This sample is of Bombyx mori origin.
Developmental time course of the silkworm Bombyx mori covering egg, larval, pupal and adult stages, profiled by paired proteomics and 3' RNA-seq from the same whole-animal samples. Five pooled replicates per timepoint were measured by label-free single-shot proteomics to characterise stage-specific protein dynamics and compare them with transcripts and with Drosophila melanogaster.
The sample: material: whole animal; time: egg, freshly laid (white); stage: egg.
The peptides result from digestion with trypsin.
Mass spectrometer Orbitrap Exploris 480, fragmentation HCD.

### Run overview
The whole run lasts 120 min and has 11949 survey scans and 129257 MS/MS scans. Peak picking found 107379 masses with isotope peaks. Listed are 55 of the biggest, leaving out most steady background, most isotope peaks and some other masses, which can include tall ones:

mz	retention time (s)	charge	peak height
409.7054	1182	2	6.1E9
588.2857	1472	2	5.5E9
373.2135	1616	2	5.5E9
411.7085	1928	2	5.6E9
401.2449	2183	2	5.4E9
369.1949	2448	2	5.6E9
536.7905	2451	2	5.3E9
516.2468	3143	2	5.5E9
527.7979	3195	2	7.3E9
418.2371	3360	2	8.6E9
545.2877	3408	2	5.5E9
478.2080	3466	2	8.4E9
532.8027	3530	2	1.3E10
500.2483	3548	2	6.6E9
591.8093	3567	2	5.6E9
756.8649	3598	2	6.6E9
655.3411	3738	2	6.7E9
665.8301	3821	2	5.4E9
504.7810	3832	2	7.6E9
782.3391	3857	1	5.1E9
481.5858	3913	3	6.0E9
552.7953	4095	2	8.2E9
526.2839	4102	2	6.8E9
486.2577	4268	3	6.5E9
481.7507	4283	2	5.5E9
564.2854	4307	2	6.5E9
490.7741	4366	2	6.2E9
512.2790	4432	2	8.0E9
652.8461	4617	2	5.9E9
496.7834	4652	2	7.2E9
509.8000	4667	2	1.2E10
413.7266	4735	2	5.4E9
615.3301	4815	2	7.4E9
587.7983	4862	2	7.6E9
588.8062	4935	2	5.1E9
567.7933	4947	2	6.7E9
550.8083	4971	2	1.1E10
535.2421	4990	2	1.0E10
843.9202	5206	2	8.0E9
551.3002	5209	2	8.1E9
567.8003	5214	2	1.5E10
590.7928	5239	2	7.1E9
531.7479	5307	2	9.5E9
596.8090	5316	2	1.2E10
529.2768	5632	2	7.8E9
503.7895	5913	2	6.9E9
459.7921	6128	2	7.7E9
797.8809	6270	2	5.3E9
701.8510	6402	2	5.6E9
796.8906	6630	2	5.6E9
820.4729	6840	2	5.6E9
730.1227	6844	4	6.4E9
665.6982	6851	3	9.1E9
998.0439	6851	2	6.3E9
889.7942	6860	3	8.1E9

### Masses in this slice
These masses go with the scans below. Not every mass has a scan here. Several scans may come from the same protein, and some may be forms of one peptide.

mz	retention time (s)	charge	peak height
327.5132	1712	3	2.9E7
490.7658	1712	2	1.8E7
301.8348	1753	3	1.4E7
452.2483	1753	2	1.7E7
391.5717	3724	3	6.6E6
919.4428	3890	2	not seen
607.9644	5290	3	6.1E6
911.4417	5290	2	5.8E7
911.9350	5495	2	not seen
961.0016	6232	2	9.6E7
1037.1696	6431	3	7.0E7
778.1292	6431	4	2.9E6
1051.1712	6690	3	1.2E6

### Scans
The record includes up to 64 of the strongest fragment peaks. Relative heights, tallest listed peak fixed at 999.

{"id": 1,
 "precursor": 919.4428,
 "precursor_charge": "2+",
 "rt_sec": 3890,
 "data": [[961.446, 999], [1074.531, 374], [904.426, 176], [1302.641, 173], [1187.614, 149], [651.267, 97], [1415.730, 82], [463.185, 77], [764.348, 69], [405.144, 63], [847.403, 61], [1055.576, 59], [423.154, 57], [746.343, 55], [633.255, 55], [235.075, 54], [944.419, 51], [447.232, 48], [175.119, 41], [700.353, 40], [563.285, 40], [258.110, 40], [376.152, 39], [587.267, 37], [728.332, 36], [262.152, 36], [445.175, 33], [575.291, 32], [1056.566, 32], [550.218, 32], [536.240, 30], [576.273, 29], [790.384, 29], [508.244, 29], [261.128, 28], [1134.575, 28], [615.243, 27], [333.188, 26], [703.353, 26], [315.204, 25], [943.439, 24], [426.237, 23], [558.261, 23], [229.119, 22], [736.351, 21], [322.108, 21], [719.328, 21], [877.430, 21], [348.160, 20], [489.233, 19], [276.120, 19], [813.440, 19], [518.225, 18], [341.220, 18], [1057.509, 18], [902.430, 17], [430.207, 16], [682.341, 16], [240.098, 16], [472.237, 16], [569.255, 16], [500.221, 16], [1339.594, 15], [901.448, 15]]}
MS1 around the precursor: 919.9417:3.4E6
Candidate: TSSM(ox)LDLIGGGSQQNASR
Probability correct: 0.99
Fragment ions: 175.119: y1, 262.152: y2, 333.188: y3, 447.232: y4, 575.291: y5, 703.353: y6, 790.384: y7, 847.403: y8, 904.426: y9, 961.446: y10, 1074.531: y11, 1187.614: y12, 1302.641: y13, 1415.730: y14, 276.120: b3, 423.154: b4, 536.240: b5, 651.267: b6, 764.348: b7, 877.430: b8, 430.207: y4-NH3, 558.261: y5-NH3, 943.439: y10-H2O, 944.419: y10-NH3, 1057.509: y11-NH3, 258.110: b3-H2O, 405.144: b4-H2O, 472.237: b5-CH4SO, 518.225: b5-H2O, 587.267: b6-CH4SO, 633.255: b6-H2O, 700.353: b7-CH4SO, 746.343: b7-H2O, 813.440: b8-CH4SO, 508.244: a5, 736.351: a7, 229.119: int. LD, 235.075: int. SM(ox), 261.128: int. M(ox)L, 322.108: int. SSM(ox), 341.220: int. LIGG, 348.160: int. SM(ox)L, 376.152: int. M(ox)LD, 463.185: int. SM(ox)LD

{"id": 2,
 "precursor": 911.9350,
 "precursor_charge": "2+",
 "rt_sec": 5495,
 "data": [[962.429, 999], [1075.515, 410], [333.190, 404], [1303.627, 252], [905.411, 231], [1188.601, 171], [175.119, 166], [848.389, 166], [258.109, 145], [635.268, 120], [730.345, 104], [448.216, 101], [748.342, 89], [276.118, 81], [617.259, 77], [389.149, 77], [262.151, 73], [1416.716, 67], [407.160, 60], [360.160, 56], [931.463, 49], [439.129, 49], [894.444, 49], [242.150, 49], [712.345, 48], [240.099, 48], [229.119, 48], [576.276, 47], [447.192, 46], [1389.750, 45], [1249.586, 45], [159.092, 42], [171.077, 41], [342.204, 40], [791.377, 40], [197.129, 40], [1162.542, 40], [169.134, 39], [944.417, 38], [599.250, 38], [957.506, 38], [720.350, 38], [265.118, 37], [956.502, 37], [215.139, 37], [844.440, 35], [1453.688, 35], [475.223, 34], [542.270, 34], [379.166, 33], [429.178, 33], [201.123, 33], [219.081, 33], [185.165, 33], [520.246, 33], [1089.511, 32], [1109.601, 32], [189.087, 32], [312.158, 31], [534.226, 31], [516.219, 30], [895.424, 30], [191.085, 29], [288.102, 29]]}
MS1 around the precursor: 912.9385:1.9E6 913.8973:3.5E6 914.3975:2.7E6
Against scan 1, this peptide measures about 15.02 Da lighter. Shared peaks include scan 1's b3, y1, y2 and y3.
Candidate: TSSMLDLIGGGSQQN(deam)ASR
Probability correct: 0.99
Fragment ions: 175.119: y1, 262.151: y2, 333.190: y3, 448.216: y4, 576.276: y5, 848.389: y8, 905.411: y9, 962.429: y10, 1075.515: y11, 1188.601: y12, 1303.627: y13, 1416.716: y14, 189.087: b2, 276.118: b3, 407.160: b4, 520.246: b5, 635.268: b6, 944.417: y10-H2O, 171.077: b2-H2O, 258.109: b3-H2O, 389.149: b4-H2O, 617.259: b6-H2O, 730.345: b7-H2O, 379.166: a4, 191.085: int. SM-CO, 201.123: int. LD-CO, 219.081: int. SM, 229.119: int. LD, 342.204: int. LDL, 360.160: int. MLD, 447.192: int. SMLD

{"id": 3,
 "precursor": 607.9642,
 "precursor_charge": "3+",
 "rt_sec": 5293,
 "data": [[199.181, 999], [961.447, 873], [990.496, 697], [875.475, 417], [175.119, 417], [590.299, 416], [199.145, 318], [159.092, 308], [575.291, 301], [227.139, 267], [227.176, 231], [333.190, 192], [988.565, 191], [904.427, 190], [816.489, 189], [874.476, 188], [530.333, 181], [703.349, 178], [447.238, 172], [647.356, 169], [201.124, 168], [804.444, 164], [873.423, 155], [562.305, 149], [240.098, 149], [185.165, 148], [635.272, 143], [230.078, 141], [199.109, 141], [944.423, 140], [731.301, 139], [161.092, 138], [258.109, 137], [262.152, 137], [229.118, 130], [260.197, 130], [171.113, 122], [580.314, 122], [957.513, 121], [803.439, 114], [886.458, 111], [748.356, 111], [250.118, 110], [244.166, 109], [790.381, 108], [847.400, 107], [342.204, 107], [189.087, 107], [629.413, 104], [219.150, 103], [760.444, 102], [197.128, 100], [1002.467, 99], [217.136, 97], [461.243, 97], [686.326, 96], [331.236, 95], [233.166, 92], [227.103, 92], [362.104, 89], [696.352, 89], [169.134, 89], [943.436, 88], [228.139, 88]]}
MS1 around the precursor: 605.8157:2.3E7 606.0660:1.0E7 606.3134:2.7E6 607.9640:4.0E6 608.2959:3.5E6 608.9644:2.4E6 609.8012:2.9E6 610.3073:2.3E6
Relative to scan 2, the neutral mass is about 0.98 Da lighter. Shared peaks include scan 2's b2, b6, y1, y2 and y3. Shifted by that mass: scan 2's y5 to 575.291, y8 to 847.400, y9 to 904.427, y10 to 961.447.
Candidate: TSSMLDLIGGGSQQNASR
Probability correct: 0.99
Fragment ions: 175.119: y1, 262.152: y2, 333.190: y3, 575.291: y5, 703.349: y6, 790.381: y7, 847.400: y8, 904.427: y9, 961.447: y10, 189.087: b2, 635.272: b6, 748.356: b7, 686.326: y6-NH3, 943.436: y10-H2O, 944.423: y10-NH3, 258.109: b3-H2O, 161.092: a2
Another precursor seems to contribute: LIDDMVAQAIK, charge 2, m/z 608.83; its peaks: 227.176: b2, 260.197: y2, 331.236: y3, 342.204: b3, 530.333: y5, 760.444: y7, 990.496: y9

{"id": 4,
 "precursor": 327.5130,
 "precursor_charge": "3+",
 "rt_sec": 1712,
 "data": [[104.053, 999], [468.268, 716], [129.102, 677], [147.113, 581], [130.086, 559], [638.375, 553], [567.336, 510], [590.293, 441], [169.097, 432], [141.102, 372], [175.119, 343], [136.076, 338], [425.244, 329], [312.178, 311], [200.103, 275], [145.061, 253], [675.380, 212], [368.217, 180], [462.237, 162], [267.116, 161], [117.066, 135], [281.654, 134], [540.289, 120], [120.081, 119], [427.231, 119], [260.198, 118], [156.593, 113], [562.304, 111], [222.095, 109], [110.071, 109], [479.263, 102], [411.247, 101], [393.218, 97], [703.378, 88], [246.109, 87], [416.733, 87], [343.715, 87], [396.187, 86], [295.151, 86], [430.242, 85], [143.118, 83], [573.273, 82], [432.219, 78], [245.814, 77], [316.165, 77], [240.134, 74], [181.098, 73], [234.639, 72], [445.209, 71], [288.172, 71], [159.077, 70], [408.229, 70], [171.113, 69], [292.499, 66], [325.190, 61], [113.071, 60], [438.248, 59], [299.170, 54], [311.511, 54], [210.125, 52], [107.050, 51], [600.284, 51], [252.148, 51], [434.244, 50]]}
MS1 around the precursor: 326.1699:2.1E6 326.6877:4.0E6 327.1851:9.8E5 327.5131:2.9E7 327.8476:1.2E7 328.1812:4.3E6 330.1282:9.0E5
Candidate: SGTPAVGVHR
Probability correct: 0.99
Fragment ions: 175.119: y1, 312.178: y2, 156.593: y2++, 411.247: y3, 468.268: y4, 234.639: y4++, 567.336: y5, 638.375: y6, 368.217: y7++, 245.814: y7+++, 145.061: b2, 246.109: b3, 295.151: y2-NH3, 438.248: y9-H2O++, 396.187: b5-H2O, 117.066: a2, 325.190: int. PAVG, 110.071: Imm-H

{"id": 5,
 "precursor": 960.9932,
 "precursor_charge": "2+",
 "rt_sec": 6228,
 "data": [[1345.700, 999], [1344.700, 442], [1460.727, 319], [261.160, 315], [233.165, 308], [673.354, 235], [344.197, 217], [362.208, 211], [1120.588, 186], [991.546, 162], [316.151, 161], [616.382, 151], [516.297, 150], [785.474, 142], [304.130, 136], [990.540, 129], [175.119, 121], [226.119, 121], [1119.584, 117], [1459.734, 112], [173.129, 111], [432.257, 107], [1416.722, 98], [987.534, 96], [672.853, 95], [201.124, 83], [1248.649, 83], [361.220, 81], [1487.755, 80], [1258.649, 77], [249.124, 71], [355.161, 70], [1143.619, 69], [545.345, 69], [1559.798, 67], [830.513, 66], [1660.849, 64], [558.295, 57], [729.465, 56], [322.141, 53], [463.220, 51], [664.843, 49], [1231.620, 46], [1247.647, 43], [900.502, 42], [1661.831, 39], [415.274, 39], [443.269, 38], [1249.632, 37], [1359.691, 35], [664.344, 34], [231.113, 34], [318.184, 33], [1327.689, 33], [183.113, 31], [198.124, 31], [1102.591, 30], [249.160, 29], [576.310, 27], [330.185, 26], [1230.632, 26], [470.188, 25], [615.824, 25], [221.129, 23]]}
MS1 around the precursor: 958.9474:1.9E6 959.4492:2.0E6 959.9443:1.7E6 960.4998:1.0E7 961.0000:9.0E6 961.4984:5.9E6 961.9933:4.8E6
Candidate: LFTVDPQEC(cam)TIALASVR as its M+1 isotope
Probability correct: 0.75
Alternatives: LFTVDPQ(deam)EC(cam)TIALASVR (0.10)
Fragment ions for the leading candidate: 175.119: y1, 361.220: y3, 432.257: y4, 545.345: y5, 616.382: y6, 729.465: y7, 830.513: y8, 990.540: y9, 1119.584: y10, 1247.647: y11, 1344.700: y12, 672.853: y12++, 1459.734: y13, 261.160: b2, 362.208: b3, 576.310: b5, 673.354: b6, 1559.798: b14, 1230.632: y11-NH3, 1327.689: y12-NH3, 664.344: y12-NH3++, 344.197: b3-H2O, 443.269: b4-H2O, 558.295: b5-H2O, 233.165: a2, 173.129: int. TV-CO, 183.113: int. TV-H2O, 198.124: int. PQ-CO, 201.124: int. TV, 221.129: int. FT-CO, 226.119: int. PQ, 231.113: int. FT-H2O, 249.124: int. FT, 316.151: int. TVD, 355.161: int. PQE, 463.220: int. FTVD, 470.188: int. DPQE, 664.843: y12-NH3++ M+1, 991.546: y9 M+1, 1120.588: y10 M+1, 1248.649: y11 M+1, 1345.700: y12 M+1, 1460.727: y13 M+1

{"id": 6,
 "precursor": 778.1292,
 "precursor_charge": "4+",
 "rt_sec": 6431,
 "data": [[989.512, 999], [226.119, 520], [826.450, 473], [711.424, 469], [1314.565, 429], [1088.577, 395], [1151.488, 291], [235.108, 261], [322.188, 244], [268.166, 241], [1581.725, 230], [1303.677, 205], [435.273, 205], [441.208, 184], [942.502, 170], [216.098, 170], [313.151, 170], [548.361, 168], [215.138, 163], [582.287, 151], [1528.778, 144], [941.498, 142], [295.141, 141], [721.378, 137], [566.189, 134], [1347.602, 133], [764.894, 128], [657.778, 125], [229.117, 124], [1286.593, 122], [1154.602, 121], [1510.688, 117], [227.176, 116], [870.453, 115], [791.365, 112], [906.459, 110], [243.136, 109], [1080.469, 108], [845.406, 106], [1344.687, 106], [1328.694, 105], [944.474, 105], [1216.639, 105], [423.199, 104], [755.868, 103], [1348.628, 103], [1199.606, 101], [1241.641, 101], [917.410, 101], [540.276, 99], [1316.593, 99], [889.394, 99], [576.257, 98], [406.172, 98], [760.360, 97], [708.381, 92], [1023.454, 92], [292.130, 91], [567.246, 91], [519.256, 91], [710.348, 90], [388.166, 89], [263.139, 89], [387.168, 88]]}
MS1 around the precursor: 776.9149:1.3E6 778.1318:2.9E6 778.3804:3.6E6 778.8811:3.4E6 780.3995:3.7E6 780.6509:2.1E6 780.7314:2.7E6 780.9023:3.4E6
Candidate: SFGTEDRETQYPVAPQSQVYDYILFR
Probability correct: 0.99
Fragment ions: 322.188: y2, 435.273: y3, 548.361: y4, 711.424: y5, 826.450: y6, 989.512: y7, 1088.577: y8, 1216.639: y9, 1303.677: y10, 1528.778: y12, 764.894: y12++, 906.459: y22+++, 235.108: b2, 292.130: b3, 1023.454: b9, 1151.488: b10, 576.257: b10++, 1314.565: b11, 657.778: b11++, 1510.688: b13, 1581.725: b14, 791.365: b14++, 1199.606: y9-NH3, 388.166: b7-H2O++, 567.246: b10-H2O++, 216.098: int. QS, 226.119: int. PQ, 227.176: int. IL, 263.139: int. VY, 268.166: int. PVA, 295.141: int. PQS-H2O, 313.151: int. PQS, 441.208: int. PQSQ, 540.276: int. PQSQV

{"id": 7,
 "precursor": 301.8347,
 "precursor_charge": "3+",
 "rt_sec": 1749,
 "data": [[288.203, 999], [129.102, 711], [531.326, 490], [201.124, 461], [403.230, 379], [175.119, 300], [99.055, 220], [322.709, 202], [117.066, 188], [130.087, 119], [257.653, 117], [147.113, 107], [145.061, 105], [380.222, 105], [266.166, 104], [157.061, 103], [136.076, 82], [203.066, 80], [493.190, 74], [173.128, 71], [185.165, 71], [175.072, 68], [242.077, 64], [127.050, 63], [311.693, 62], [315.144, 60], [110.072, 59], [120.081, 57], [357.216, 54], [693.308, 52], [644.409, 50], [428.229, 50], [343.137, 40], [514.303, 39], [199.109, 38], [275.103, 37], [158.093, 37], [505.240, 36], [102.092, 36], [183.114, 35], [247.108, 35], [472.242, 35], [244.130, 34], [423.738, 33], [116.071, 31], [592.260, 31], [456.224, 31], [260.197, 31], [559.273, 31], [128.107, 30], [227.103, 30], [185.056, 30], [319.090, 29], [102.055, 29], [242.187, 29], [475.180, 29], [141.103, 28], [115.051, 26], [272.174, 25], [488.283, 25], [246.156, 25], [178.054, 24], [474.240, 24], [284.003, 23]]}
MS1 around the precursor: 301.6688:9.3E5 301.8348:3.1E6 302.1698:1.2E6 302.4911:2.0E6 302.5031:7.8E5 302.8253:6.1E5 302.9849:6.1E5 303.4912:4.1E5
Candidate: GSDIKDIR
Probability correct: 0.99
Fragment ions: 175.119: y1, 288.203: y2, 403.230: y3, 531.326: y4, 266.166: y4++, 644.409: y5, 322.709: y5++, 380.222: y6++, 423.738: y7++, 145.061: b2, 158.093: y1-NH3, 514.303: y4-NH3, 257.653: y4-NH3++, 127.050: b2-H2O, 242.077: b3-H2O, 117.066: a2, 175.072: int. SD-CO, 185.056: int. SD-H2O, 203.066: int. SD, 242.187: int. IK, 244.130: int. KD, 357.216: int. DIK, 472.242: int. DIKD

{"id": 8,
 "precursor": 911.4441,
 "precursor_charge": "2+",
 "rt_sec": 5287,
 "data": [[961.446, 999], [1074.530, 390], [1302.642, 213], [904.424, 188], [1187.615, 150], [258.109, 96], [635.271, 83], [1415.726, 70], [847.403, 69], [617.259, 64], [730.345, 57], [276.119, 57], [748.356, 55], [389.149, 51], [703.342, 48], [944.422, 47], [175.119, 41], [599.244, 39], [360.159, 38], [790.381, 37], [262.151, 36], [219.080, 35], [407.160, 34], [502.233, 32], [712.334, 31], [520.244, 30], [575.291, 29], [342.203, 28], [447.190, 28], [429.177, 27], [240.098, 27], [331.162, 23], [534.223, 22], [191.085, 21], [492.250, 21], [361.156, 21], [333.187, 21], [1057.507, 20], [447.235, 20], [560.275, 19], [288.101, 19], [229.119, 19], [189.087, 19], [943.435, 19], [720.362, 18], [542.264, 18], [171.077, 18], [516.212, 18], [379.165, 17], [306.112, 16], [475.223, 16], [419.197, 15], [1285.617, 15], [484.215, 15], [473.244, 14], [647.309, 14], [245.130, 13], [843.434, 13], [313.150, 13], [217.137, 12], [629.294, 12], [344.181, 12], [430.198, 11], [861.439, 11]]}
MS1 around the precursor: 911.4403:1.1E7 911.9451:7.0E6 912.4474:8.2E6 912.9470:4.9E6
Same neutral mass as scan 3, in a different charge state and at about the same time. The peaks in common include that scan's y2, y3, y5, y6, y7, y8, y9 and y10.
Candidate: TSSMLDLIGGGSQQNASR
Probability correct: 0.99
Fragment ions: 175.119: y1, 262.151: y2, 333.187: y3, 447.235: y4, 575.291: y5, 703.342: y6, 790.381: y7, 847.403: y8, 904.424: y9, 961.446: y10, 1074.530: y11, 1187.615: y12, 1302.642: y13, 1415.726: y14, 189.087: b2, 276.119: b3, 407.160: b4, 520.244: b5, 635.271: b6, 748.356: b7, 861.439: b8, 943.435: y10-H2O, 944.422: y10-NH3, 1057.507: y11-NH3, 1285.617: y13-NH3, 171.077: b2-H2O, 258.109: b3-H2O, 389.149: b4-H2O, 502.233: b5-H2O, 617.259: b6-H2O, 730.345: b7-H2O, 843.434: b8-H2O, 379.165: a4, 492.250: a5, 720.362: a7, 191.085: int. SM-CO, 217.137: int. ML-CO, 219.080: int. SM, 229.119: int. LD, 245.130: int. ML, 288.101: int. SSM-H2O, 306.112: int. SSM, 342.203: int. LDL, 360.159: int. MLD, 419.197: int. SSML, 447.190: int. SMLD, 473.244: int. MLDL

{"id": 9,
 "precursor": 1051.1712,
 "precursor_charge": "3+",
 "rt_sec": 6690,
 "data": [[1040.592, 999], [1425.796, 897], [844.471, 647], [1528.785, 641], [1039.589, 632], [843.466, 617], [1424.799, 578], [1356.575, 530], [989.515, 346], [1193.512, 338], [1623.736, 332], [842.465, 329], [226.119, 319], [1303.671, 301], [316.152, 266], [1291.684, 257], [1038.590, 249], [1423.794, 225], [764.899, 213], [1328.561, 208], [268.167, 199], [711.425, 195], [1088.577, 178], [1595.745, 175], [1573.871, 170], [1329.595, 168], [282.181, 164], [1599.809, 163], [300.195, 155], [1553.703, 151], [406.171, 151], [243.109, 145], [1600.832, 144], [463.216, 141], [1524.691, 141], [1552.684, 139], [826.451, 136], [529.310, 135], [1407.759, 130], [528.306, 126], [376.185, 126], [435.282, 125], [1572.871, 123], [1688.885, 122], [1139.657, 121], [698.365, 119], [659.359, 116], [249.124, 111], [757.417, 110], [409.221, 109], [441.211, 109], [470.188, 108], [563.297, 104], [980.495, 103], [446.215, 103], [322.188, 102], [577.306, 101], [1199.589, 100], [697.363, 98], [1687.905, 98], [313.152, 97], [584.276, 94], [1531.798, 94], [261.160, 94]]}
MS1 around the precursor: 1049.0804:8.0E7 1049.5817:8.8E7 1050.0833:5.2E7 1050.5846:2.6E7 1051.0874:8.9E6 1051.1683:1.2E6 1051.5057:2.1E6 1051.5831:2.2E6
Candidate: unidentified

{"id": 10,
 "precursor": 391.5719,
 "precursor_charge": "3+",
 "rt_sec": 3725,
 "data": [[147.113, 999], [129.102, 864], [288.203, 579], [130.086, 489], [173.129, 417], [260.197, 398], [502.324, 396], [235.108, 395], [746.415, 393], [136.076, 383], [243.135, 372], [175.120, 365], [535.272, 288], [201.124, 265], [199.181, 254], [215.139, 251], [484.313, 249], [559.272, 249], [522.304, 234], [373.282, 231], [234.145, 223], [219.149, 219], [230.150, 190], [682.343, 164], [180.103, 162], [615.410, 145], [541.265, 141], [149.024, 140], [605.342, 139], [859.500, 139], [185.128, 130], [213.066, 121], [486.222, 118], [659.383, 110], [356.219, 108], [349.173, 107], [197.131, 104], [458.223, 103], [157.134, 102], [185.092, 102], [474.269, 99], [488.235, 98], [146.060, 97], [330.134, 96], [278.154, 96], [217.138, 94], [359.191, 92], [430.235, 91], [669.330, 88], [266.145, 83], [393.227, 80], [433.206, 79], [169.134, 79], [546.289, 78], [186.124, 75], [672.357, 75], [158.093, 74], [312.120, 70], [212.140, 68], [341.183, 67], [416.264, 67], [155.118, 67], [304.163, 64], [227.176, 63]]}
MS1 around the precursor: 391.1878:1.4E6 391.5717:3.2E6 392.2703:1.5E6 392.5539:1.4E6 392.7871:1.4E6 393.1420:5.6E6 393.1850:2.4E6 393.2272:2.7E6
Candidate: ISLISK(cam)ADIR
Probability correct: 0.75
Fragment ions: 175.120: y1, 288.203: y2, 474.269: y4, 659.383: y5, 746.415: y6, 859.500: y7, 201.124: b2, 158.093: y1-NH3, 173.129: a2

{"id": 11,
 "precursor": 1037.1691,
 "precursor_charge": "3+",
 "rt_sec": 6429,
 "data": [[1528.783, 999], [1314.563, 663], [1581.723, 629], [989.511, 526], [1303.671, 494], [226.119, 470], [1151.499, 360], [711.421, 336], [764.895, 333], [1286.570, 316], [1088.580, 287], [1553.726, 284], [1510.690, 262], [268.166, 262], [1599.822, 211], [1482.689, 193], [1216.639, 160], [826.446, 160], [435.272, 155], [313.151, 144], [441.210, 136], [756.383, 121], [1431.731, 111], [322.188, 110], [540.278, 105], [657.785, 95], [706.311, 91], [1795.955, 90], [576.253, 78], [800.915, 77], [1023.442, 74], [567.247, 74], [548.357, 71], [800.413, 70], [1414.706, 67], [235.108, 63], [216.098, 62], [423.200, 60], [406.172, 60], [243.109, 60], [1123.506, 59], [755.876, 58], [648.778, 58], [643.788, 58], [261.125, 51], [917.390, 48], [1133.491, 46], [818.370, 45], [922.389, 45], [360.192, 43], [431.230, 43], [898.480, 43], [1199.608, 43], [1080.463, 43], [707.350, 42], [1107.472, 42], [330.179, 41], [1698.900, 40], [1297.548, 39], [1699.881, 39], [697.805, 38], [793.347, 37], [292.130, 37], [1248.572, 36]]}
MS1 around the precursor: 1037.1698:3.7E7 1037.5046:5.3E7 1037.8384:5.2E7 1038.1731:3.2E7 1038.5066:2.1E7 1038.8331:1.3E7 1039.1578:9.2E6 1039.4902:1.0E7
The same neutral mass as scan 6, at another charge and at about the same time. The peaks in common include that scan's y5, y6, y7, y8, y9, y10, y12 and y12++.
Candidate: SFGTEDRETQYPVAPQSQVYDYILFR
Probability correct: 0.99
Fragment ions: 322.188: y2, 435.272: y3, 548.357: y4, 711.421: y5, 826.446: y6, 989.511: y7, 1088.580: y8, 1216.639: y9, 1303.671: y10, 1431.731: y11, 1528.783: y12, 764.895: y12++, 1599.822: y13, 800.413: y13++, 1698.900: y14, 1795.955: y15, 898.480: y15++, 235.108: b2, 292.130: b3, 793.347: b7, 922.389: b8, 1023.442: b9, 1151.499: b10, 576.253: b10++, 1314.563: b11, 657.785: b11++, 706.311: b12++, 1510.690: b13, 1581.723: b14, 1199.608: y9-NH3, 1414.706: y11-NH3, 756.383: y12-NH3++, 1133.491: b10-H2O, 567.247: b10-H2O++, 1297.548: b11-NH3, 648.778: b11-H2O++, 697.805: b12-NH3++, 1123.506: a10, 1286.570: a11, 1482.689: a13, 1553.726: a14, 216.098: int. QS, 226.119: int. PQ, 261.125: int. YP, 268.166: int. PVA, 313.151: int. PQS, 360.192: int. YPV, 431.230: int. YPVA, 441.210: int. PQSQ, 540.278: int. PQSQV, 800.915: y13++ M+1

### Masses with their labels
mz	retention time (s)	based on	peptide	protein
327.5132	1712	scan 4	SGTPAVGVHR	Uncharacterized protein (A0A8R2GC85)
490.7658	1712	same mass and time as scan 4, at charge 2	SGTPAVGVHR	Uncharacterized protein (A0A8R2GC85)
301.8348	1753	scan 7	GSDIKDIR	Uncharacterized protein (A0A8R2GC85)
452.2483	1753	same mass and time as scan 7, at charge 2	GSDIKDIR	Uncharacterized protein (A0A8R2GC85)
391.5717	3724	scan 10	ISLISK(cam)ADIR (uncertain)	Uncharacterized protein (A0A8R2GC85), if the peptide is right
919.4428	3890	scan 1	TSSM(ox)LDLIGGGSQQNASR	Uncharacterized protein (A0A8R2GC85)
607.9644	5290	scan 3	TSSMLDLIGGGSQQNASR	Uncharacterized protein (A0A8R2GC85)
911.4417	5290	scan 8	TSSMLDLIGGGSQQNASR	Uncharacterized protein (A0A8R2GC85)
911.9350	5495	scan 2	TSSMLDLIGGGSQQN(deam)ASR	Uncharacterized protein (A0A8R2GC85)
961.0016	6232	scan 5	LFTVDPQEC(cam)TIALASVR as its M+1 isotope (uncertain)	Uncharacterized protein (A0A8R2GC85)
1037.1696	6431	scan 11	SFGTEDRETQYPVAPQSQVYDYILFR	Uncharacterized protein (A0A8R2GC85)
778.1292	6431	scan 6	SFGTEDRETQYPVAPQSQVYDYILFR	Uncharacterized protein (A0A8R2GC85)
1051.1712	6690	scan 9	not assigned	-

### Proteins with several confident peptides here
- Scans 1, 2, 3, 4, 5, 6, 7, 8 and 11: 5 peptides of Uncharacterized protein (A0A8R2GC85). These scans cover residues 26-76 and 142-169 of its 479 residues. Scan 10 may belong here too.